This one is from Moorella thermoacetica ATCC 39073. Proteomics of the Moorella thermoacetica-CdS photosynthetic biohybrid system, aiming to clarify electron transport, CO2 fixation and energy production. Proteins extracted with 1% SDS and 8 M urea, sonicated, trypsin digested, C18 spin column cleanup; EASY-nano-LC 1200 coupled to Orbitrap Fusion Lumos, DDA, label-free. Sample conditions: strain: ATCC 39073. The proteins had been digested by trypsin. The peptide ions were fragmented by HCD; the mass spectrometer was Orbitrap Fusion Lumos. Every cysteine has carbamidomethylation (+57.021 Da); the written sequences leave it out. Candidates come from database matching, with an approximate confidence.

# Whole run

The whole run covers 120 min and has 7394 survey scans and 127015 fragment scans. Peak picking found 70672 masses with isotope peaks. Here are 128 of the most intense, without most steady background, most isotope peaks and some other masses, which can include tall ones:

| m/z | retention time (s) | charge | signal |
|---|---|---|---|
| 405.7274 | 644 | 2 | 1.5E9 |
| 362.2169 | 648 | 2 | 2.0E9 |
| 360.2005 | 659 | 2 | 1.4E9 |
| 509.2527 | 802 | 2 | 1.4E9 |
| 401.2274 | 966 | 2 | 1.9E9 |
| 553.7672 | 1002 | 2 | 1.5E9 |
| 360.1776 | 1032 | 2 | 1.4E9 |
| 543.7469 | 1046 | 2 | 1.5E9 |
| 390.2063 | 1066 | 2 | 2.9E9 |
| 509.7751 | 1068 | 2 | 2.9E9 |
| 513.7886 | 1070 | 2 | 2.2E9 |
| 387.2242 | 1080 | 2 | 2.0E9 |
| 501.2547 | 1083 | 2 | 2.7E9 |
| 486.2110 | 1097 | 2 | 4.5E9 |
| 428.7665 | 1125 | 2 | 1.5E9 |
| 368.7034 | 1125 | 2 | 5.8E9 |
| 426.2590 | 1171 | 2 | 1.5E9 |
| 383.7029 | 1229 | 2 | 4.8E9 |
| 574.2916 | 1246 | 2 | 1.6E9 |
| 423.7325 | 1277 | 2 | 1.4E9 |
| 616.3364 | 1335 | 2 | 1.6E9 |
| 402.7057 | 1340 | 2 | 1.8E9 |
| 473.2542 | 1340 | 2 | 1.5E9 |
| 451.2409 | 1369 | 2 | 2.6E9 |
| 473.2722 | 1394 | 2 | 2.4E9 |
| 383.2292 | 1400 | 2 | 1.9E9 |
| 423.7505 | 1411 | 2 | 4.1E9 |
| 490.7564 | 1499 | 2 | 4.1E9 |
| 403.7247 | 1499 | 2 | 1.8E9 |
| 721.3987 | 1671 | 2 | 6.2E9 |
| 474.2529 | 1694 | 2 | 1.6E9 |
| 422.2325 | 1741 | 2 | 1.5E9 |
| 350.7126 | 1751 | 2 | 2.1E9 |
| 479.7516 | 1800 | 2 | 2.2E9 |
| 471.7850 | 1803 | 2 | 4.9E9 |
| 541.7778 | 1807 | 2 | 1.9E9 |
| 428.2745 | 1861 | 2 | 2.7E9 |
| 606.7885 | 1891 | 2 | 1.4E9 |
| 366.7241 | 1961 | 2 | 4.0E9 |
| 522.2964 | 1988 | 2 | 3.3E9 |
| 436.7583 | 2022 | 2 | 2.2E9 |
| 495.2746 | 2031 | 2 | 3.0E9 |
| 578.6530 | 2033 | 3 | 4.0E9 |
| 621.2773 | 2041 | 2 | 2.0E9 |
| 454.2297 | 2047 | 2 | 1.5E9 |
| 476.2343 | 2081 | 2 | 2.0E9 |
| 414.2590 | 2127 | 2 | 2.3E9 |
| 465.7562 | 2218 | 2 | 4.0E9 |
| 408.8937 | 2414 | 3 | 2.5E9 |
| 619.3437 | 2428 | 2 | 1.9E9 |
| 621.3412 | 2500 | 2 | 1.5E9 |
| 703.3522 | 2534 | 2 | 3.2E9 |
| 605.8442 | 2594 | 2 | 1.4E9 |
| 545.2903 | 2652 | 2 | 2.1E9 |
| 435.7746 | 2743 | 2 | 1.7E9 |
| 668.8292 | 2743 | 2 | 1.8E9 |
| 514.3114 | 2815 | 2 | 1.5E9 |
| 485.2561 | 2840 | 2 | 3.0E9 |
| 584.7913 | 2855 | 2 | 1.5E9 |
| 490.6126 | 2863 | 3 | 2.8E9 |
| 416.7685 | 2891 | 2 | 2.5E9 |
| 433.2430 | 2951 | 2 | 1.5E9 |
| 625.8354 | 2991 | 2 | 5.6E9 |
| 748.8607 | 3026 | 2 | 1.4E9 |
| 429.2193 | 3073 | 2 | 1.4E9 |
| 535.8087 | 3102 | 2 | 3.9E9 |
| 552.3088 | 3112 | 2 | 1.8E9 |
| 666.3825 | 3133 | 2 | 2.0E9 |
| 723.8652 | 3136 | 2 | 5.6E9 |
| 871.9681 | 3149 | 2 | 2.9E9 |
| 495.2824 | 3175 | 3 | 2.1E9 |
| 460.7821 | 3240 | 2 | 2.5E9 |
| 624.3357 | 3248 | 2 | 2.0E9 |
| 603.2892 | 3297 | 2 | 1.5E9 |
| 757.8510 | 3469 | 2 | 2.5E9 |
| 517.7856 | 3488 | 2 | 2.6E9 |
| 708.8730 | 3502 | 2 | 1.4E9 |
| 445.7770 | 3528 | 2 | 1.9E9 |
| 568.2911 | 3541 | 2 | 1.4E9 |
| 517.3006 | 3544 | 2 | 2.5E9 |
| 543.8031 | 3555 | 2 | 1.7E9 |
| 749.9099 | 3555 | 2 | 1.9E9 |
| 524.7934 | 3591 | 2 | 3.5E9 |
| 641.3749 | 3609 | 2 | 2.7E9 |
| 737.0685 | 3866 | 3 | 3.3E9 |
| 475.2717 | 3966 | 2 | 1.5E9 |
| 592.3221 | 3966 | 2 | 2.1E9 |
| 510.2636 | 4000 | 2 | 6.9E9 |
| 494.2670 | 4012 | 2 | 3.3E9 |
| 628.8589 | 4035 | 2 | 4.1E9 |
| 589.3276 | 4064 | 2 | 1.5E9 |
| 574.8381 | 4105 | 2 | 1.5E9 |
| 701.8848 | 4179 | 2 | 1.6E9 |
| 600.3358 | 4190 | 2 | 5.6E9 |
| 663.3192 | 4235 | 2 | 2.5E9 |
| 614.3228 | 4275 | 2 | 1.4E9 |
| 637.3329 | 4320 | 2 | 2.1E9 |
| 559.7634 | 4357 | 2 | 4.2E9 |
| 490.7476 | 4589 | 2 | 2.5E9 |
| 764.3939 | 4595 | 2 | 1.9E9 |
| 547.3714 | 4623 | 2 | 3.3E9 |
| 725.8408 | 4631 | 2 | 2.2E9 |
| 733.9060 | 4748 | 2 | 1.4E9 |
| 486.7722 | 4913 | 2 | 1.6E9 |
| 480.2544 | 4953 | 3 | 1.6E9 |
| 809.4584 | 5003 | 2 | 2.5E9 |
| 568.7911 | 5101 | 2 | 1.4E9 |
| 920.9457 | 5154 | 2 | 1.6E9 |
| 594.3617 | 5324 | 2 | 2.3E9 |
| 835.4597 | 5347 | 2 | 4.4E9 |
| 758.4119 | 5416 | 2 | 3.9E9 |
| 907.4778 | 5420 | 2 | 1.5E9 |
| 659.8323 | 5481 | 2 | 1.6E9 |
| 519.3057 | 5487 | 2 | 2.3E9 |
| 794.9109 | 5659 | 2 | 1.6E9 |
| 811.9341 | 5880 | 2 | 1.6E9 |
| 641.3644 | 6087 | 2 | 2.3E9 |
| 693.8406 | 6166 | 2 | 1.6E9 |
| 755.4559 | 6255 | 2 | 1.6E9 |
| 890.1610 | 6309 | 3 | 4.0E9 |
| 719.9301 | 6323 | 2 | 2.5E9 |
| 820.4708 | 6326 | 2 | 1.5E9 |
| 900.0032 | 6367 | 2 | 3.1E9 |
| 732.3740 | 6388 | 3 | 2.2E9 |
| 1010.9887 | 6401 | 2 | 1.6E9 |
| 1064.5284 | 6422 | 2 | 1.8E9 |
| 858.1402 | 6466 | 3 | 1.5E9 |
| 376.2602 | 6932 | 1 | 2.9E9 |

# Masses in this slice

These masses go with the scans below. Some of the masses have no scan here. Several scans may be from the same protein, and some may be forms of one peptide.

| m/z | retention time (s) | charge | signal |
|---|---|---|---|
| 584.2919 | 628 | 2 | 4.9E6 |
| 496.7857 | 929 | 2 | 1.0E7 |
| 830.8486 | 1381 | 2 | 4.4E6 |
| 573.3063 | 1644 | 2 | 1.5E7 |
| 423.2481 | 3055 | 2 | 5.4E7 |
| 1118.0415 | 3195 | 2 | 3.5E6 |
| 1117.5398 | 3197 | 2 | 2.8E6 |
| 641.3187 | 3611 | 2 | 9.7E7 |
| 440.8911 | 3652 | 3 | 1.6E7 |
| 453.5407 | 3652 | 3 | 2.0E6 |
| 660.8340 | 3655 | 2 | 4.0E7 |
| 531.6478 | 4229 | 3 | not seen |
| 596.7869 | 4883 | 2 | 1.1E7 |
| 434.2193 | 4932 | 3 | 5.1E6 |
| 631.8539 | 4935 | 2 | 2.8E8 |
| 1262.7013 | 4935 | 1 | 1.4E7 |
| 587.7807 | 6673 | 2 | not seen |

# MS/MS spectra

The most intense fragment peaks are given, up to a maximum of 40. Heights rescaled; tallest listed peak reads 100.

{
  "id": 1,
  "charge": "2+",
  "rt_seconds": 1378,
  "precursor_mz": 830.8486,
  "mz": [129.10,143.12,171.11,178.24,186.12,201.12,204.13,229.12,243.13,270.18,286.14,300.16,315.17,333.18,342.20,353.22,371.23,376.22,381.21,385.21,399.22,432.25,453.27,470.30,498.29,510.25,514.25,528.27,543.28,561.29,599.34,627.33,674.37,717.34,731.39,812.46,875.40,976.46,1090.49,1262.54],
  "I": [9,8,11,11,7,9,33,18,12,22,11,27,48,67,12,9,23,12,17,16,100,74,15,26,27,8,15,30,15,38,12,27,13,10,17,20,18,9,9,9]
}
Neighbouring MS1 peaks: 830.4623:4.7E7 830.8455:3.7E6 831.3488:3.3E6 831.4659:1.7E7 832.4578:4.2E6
ID: APDDGDNTGTGGPEMAR (confidence 90%)
Ions assigned: y7 = 717.34 | y9 = 875.40 | y10 = 976.46 | y11 = 1090.49 | y13 = 1262.54

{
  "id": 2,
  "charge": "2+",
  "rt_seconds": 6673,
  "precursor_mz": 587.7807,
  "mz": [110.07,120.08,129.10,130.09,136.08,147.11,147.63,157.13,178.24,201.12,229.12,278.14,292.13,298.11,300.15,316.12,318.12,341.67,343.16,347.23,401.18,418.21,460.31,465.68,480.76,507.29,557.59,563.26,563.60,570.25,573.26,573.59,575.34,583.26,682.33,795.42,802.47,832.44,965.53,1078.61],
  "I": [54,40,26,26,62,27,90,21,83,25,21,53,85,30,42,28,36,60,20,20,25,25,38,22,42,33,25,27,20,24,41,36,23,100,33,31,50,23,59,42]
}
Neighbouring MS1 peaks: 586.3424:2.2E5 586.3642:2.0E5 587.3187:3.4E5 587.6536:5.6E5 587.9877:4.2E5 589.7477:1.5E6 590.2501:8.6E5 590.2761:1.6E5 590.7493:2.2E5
ID: unknown

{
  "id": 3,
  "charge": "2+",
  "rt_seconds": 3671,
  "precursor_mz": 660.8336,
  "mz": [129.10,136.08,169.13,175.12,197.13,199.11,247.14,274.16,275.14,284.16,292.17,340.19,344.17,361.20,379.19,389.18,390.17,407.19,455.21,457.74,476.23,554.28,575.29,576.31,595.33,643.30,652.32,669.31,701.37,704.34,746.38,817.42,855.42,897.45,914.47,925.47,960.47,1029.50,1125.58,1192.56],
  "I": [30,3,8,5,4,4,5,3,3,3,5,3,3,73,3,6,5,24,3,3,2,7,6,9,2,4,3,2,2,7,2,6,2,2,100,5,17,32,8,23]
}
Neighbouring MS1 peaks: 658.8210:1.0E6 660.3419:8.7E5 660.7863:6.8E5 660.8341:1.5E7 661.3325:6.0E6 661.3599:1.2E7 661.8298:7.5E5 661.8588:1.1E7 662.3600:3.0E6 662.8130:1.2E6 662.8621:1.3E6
ID: KYDPLEVDWR (confidence 99%)
Ions assigned: Y immonium = 136.08 | y1 = 175.12 | b2-18 = 274.16 | b2-17 = 275.14 | b2 = 292.17 | int. PLE = 340.19 | y2-17 = 344.17 | y2 = 361.20 | b3-18 = 389.18 | b3-17 = 390.17 | b3 = 407.19 | int. DPLE = 455.21 | y7^2+ = 457.74 | y3 = 476.23 | int. PLEVD = 554.28 | y4 = 575.29 | parent-17^2+ = 652.32 | y5 = 704.34 | b6 = 746.38 | y6 = 817.42 | y7-17 = 897.45 | y7 = 914.47 | b8 = 960.47 | y8 = 1029.50 | y9 = 1192.56

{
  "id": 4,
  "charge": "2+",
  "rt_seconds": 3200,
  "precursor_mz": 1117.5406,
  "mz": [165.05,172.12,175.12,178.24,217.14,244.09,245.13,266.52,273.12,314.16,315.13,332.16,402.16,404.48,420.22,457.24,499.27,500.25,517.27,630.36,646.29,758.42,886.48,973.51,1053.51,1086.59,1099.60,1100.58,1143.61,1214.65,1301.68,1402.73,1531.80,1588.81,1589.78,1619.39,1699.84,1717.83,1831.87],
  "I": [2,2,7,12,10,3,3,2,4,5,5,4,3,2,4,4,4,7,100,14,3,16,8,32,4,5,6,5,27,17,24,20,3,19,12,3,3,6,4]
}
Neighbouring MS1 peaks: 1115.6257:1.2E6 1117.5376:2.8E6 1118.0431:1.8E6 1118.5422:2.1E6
ID: MLSANEGETSAGISQGAIPSGTR (confidence 99%)
Ions assigned: y1 = 175.12 | a2 = 217.14 | int. NE = 244.09 | b2 = 245.13 | int. SAN = 273.12 | b3-18 = 314.16 | int. ANE = 315.13 | b3 = 332.16 | int. SANE = 402.16 | y4 = 420.22 | y5-18 = 499.27 | y5-17 = 500.25 | y5 = 517.27 | y6 = 630.36 | b6 = 646.29 | y8 = 758.42 | y9 = 886.48 | y10 = 973.51 | y11 = 1086.59 | y12 = 1143.61 | y13 = 1214.65 | y14 = 1301.68 | y15 = 1402.73 | y17 = 1588.81 | y18-18 = 1699.84 | b18 = 1717.83 | y19 = 1831.87

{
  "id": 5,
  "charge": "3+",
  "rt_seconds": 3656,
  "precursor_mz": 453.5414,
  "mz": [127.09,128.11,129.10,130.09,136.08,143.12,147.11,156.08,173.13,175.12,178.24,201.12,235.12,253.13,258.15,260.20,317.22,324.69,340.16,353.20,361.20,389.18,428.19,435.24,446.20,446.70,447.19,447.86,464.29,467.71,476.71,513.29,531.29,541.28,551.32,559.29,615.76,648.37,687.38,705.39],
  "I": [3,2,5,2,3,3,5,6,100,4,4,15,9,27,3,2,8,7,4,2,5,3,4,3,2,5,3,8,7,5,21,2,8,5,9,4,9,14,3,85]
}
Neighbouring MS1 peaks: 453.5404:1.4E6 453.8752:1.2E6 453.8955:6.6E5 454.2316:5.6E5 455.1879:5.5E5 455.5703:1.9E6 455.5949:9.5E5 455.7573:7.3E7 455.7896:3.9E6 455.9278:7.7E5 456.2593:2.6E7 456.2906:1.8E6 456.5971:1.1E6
ID: KYDPLEVDWR with a calcium ion in place of two protons (+37.947 Da); the site is not settled (confidence 40%); else something else (confidence 60%)
Ions assigned: Y immonium = 136.08 | y1 = 175.12 | y2 = 361.20 | b3-18 = 389.18 | y6^2+ = 428.19 | parent-17^3+ = 447.86 | y7-18^2+ = 467.71 | y7^2+ = 476.71 | y9^2+ = 615.76

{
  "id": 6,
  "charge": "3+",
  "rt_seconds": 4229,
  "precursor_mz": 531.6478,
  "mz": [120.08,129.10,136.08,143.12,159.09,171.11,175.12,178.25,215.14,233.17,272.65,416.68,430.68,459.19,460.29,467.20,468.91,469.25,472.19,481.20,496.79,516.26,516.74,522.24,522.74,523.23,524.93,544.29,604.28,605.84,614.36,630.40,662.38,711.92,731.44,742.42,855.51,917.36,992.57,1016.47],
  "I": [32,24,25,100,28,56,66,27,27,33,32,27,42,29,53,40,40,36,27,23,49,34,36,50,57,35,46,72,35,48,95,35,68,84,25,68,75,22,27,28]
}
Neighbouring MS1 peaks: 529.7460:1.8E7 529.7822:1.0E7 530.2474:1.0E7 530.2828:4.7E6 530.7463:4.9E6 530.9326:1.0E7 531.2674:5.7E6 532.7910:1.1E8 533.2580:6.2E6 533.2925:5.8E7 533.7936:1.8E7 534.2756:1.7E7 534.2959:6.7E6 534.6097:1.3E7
ID: AVVLAFHLQPTQLR (confidence 99%)
Ions assigned: F immonium = 120.08 | a2 = 143.12 | b2 = 171.11 | y1 = 175.12 | y8^2+ = 496.79 | y10^2+ = 605.84 | y5 = 614.36 | y11^2+ = 662.38 | y12^2+ = 711.92 | y6 = 742.42 | y7 = 855.51 | y8 = 992.57

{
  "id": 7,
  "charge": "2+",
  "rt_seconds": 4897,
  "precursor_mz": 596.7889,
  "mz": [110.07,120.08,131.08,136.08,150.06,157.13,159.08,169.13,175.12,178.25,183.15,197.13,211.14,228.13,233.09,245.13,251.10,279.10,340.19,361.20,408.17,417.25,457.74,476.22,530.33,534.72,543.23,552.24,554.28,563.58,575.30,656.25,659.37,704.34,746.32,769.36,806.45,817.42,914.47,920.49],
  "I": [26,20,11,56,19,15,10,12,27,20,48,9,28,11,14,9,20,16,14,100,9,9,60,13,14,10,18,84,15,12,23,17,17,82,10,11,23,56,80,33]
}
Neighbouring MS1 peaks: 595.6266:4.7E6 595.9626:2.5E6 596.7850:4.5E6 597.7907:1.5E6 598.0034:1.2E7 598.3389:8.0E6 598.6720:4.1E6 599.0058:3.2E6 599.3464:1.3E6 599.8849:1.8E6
Against scan 3, the neutral mass is about 128.09 Da lighter. Shared peaks include that scan's y1, y2, y3, y4, y5, y6, y7 and y7^2+. Moved by the same mass: scan 3's b3 to 279.10 (b2 here).
ID: YDPLEVDWR (confidence 99%)
Ions assigned: Y immonium = 136.08 | y1 = 175.12 | int. PL-28 = 183.15 | int. PL = 211.14 | a2 = 251.10 | b2 = 279.10 | int. PLE = 340.19 | y2 = 361.20 | y7^2+ = 457.74 | y3 = 476.22 | int. PLEVD = 554.28 | y4 = 575.30 | y5 = 704.34 | y6 = 817.42 | y7 = 914.47

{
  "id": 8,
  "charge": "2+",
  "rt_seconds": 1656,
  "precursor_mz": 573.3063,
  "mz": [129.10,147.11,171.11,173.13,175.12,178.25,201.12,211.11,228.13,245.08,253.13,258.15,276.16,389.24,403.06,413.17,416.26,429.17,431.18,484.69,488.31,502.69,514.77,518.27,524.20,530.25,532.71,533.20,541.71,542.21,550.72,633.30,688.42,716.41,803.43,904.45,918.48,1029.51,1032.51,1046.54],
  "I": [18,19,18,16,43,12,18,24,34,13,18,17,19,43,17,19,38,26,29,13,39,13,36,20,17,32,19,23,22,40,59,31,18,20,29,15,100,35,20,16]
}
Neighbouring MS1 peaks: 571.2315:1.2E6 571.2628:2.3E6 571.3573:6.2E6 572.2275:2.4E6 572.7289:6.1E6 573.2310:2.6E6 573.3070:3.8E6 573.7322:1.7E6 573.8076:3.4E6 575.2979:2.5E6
ID: VQDDTVVIEK (confidence 99%)
Ions assigned: y1-18 = 129.10 | y1 = 147.11 | int. TV-28 = 173.13 | int. TV = 201.12 | b2-17 = 211.11 | b2 = 228.13 | y2-18 = 258.15 | y2 = 276.16 | y3 = 389.24 | int. DDTV = 431.18 | y4 = 488.31 | y9-18^2+ = 514.77 | b5-17 = 542.21 | y6 = 688.42 | y8 = 918.48 | y9-17 = 1029.51 | y9 = 1046.54

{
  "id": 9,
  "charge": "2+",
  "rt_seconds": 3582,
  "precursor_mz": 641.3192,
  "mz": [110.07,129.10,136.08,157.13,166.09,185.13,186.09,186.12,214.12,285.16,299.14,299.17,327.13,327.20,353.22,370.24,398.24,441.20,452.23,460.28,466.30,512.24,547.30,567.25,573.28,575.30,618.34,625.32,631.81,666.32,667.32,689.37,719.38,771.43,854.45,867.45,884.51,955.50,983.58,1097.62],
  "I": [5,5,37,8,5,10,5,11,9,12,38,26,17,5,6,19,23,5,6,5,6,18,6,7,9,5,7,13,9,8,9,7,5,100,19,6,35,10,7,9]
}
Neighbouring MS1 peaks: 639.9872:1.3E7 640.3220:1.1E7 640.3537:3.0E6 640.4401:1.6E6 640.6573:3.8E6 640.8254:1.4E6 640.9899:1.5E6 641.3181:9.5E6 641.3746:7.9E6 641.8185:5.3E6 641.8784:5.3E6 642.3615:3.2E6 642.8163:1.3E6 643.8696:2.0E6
ID: YYTPAIHQAAF (confidence 70%); else something else (confidence 30%)
Ions assigned: H immonium = 110.07 | Y immonium = 136.08 | y1 = 166.09 | a2 = 299.14 | b2 = 327.13 | int. PAIHQ = 547.30 | y5 = 573.28 | int. PAIHQA = 618.34 | y8 = 854.45 | y9 = 955.50

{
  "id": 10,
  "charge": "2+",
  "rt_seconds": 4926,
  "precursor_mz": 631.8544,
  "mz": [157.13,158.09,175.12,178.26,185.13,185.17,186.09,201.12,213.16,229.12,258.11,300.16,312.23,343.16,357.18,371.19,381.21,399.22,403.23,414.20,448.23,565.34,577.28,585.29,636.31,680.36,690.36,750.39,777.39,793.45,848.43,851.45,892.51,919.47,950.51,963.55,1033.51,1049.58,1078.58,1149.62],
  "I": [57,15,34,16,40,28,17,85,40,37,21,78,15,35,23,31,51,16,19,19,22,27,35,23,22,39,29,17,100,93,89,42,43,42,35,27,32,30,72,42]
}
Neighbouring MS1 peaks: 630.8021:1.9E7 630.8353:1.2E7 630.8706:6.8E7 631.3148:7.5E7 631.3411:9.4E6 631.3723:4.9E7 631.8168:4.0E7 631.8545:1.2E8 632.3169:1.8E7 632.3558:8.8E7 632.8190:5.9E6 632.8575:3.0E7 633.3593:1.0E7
ID: IADAVLDAIYAK (confidence 99%)
Ions assigned: a2 = 157.13 | b2 = 185.13 | int. VL-28 = 185.17 | y2-17 = 201.12 | int. VL = 213.16 | int. ADA = 258.11 | b3 = 300.16 | int. ADAV = 357.18 | b4 = 371.19 | y3 = 381.21 | int. DAVL = 399.22 | y5 = 565.34 | y6 = 680.36 | y7 = 793.45 | y8 = 892.51 | y9 = 963.55 | y10 = 1078.58 | y11 = 1149.62
Probably co-isolated: DLNAASIEAAMR, 2+, precursor 631.32. Ions: y1 = 175.12 | b2 = 229.12 | b3 = 343.16 | b4 = 414.20 | y4 = 448.23 | y5 = 577.28 | y6 = 690.36 | y7 = 777.39 | y8 = 848.43 | y9 = 919.47 | y10 = 1033.51

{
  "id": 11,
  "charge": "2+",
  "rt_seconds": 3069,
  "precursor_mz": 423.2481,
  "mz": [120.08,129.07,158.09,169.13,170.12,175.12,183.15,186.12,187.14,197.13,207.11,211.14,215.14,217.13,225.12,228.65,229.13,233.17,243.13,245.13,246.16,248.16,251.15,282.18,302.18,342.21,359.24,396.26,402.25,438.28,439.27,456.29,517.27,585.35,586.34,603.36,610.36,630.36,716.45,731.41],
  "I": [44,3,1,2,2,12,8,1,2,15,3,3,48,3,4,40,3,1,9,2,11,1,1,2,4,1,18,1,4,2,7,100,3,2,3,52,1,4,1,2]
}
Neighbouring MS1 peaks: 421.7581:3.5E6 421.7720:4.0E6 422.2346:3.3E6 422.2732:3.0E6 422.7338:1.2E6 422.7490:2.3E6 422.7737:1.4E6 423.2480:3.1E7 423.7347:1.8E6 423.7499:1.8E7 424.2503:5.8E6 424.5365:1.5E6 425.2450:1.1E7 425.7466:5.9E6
ID: EIFPIAR (confidence 99%)
Ions assigned: F immonium = 120.08 | y1-17 = 158.09 | y1 = 175.12 | int. PI-28 = 183.15 | int. PI = 211.14 | a2 = 215.14 | int. FP-28 = 217.13 | b2-18 = 225.12 | y4^2+ = 228.65 | y2-17 = 229.13 | b2 = 243.13 | int. FP = 245.13 | y2 = 246.16 | int. PIA = 282.18 | y5^2+ = 302.18 | y3-17 = 342.21 | y3 = 359.24 | y4-18 = 438.28 | y4-17 = 439.27 | y4 = 456.29 | y5-17 = 586.34 | y5 = 603.36 | y6 = 716.45

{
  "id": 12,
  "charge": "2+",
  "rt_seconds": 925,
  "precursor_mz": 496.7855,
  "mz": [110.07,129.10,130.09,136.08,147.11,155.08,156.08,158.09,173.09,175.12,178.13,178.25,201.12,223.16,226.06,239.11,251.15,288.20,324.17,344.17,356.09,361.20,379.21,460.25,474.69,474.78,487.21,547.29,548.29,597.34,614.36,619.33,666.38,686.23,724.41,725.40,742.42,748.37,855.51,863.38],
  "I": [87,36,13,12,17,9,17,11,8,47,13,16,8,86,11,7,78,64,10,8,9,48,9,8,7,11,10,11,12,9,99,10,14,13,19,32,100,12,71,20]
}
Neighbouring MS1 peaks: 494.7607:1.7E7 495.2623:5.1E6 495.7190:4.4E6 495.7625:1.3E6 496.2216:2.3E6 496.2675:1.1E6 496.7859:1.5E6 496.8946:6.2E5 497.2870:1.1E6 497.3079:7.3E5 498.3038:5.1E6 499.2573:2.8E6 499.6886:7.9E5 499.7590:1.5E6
Against scan 6, this peptide measures about 600.37 Da lighter. The peaks in common include scan 6's y1, y5, y6 and y7.
ID: HLQPTQLR (confidence 99%)
Ions assigned: H immonium = 110.07 | y1-17 = 158.09 | y1 = 175.12 | a2 = 223.16 | b2 = 251.15 | y2 = 288.20 | b3-18 = 361.20 | b3 = 379.21 | y5-17 = 597.34 | y5 = 614.36 | y6-18 = 724.41 | y6-17 = 725.40 | y6 = 742.42 | y7 = 855.51

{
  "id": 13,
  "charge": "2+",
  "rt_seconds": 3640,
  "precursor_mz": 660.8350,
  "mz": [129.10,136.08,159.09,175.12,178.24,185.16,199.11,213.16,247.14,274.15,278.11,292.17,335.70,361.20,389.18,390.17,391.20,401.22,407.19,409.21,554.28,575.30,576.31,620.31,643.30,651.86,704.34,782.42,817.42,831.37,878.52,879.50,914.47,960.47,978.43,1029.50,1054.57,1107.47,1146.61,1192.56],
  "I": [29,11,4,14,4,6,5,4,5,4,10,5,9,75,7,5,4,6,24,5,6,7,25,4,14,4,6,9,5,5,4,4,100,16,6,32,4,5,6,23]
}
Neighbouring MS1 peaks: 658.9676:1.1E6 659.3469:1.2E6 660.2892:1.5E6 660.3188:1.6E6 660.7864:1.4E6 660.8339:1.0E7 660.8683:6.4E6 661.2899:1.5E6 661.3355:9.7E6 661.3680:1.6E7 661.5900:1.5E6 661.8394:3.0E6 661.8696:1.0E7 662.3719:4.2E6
The same precursor as scan 3. Recurring here: scan 3's y1, y2, y4, y5, y6, y7, y8 and y9.
ID: KYDPLEVDWR (confidence 99%)
Ions assigned: Y immonium = 136.08 | W immonium = 159.09 | y1 = 175.12 | b2-18 = 274.15 | b2 = 292.17 | y2 = 361.20 | b3-18 = 389.18 | b3-17 = 390.17 | b3 = 407.19 | int. PLEVD = 554.28 | y4 = 575.30 | y5 = 704.34 | y6 = 817.42 | y7 = 914.47 | b8 = 960.47 | y8 = 1029.50 | y9 = 1192.56

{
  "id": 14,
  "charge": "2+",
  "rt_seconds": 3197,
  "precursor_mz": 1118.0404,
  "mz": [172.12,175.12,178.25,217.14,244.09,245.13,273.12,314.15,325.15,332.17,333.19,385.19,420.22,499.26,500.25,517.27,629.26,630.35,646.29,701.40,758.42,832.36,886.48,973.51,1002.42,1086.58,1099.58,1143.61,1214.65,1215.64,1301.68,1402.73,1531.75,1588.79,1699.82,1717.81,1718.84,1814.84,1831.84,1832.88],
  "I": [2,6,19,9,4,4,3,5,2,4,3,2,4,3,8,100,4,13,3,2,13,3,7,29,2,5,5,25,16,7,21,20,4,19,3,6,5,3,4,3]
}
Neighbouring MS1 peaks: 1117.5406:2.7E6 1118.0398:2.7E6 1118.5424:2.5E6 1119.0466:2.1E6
ID: MLSANEGETSAGISQGAIPSGTR at M+1 (confidence 99%)
Ions assigned: y1 = 175.12 | a2 = 217.14 | int. NE = 244.09 | b2 = 245.13 | int. SAN = 273.12 | b3-18 = 314.15 | b3 = 332.17 | y3 = 333.19 | b4-18 = 385.19 | y4 = 420.22 | y5-18 = 499.26 | y5-17 = 500.25 | y5 = 517.27 | b6-17 = 629.26 | y6 = 630.35 | b6 = 646.29 | y7 = 701.40 | y8 = 758.42 | b8 = 832.36 | y9 = 886.48 | y10 = 973.51 | b10-18 = 1002.42 | y11 = 1086.58 | y12 = 1143.61 | y13 = 1214.65 | y14 = 1301.68 | y15 = 1402.73 | y16 = 1531.75 | y17 = 1588.79 | b18-18 = 1699.82 | b18 = 1717.81 | b19 = 1814.84 | y19 = 1831.84

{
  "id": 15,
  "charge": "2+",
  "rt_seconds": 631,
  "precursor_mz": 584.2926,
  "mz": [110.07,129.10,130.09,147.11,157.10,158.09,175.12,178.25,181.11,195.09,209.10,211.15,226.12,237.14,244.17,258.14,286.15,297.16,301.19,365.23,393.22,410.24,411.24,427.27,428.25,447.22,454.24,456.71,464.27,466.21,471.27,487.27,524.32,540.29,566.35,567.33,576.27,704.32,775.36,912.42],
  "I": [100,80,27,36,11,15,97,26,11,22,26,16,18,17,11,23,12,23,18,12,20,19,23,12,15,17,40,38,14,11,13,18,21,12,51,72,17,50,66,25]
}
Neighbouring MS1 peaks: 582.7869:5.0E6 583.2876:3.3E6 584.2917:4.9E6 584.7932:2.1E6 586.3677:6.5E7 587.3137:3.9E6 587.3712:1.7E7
ID: GVVHAGAEGNEK (confidence 99%)
Ions assigned: H immonium = 110.07 | a2 = 129.10 | y1-17 = 130.09 | y1 = 147.11 | b2 = 157.10 | int. HA-28 = 181.11 | int. HA = 209.10 | int. VH = 237.14 | y2-18 = 258.14 | a4 = 365.23 | b4 = 393.22 | y4 = 447.22 | y9^2+ = 456.71 | b5 = 464.27 | y5 = 576.27 | y7 = 704.32 | y8 = 775.36 | y9 = 912.42

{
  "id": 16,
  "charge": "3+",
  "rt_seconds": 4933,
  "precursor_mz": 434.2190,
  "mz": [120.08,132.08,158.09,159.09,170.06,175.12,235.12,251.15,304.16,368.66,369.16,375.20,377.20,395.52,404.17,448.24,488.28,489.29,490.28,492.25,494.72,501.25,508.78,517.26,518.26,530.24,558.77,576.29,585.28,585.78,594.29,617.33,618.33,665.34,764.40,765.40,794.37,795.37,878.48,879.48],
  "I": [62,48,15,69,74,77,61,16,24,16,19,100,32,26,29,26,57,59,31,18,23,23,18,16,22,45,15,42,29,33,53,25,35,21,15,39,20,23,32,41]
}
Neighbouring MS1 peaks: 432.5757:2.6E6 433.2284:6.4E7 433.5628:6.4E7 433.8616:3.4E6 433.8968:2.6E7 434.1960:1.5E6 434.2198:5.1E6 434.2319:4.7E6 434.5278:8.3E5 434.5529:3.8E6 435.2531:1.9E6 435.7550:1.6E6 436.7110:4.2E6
ID: IADAVLDAIYAK with a calcium ion in place of two protons (+37.947 Da) (unlocalised) (confidence 30%); else something else (confidence 70%)
Ions assigned: y9-18^2+ = 492.25 | y9^2+ = 501.25 | y10^2+ = 558.77 | y11-18^2+ = 585.28 | y11-17^2+ = 585.78 | y11^2+ = 594.29

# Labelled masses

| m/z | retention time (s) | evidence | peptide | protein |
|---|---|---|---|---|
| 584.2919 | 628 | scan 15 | GVVHAGAEGNEK | Septum site-determining protein MinC (Q2RL18) |
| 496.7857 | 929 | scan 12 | HLQPTQLR | Septum site-determining protein MinC (Q2RL18) |
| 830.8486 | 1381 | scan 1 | APDDGDNTGTGGPEMAR | Septum site-determining protein MinC (Q2RL18) |
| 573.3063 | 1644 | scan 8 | VQDDTVVIEK | Septum site-determining protein MinC (Q2RL18) |
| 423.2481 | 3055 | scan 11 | EIFPIAR | speE |
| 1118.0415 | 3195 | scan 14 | MLSANEGETSAGISQGAIPSGTR at M+1 | Septum site-determining protein MinC (Q2RL18) |
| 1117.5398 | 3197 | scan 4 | MLSANEGETSAGISQGAIPSGTR | Septum site-determining protein MinC (Q2RL18) |
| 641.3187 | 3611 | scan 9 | YYTPAIHQAAF (uncertain) | speE, if the peptide is right |
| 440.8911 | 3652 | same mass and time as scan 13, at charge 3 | KYDPLEVDWR | speE |
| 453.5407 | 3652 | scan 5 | KYDPLEVDWR and a calcium ion in place of two protons (+37.947 Da), position not fixed by the fragments (only a guess) | speE, if the peptide is right |
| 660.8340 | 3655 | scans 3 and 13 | KYDPLEVDWR | speE |
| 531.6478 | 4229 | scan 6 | AVVLAFHLQPTQLR | Septum site-determining protein MinC (Q2RL18) |
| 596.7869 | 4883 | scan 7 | YDPLEVDWR | speE |
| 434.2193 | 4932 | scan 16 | IADAVLDAIYAK + a calcium ion in place of two protons (+37.947 Da) (site open) (only a guess) | metK, if the peptide is right |
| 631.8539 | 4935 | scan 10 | IADAVLDAIYAK | metK |
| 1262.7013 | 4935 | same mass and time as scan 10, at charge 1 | IADAVLDAIYAK | metK |
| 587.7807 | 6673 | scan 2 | unlabelled | - |

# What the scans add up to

- Scans 1, 4, 6, 8, 12, 14 and 15: 6 peptides of Septum site-determining protein MinC (Moth_0541, Q2RL18). These scans cover residues 1-23, 77-102 and 110-136 of its 149 residues.
- Scans 3, 7, 11 and 13: 3 peptides of Polyamine aminopropyltransferase (speE, Q2RHH3). These scans cover residues 209-215 and 237-246 of its 283 residues. Scans 5 and 9 may belong here too.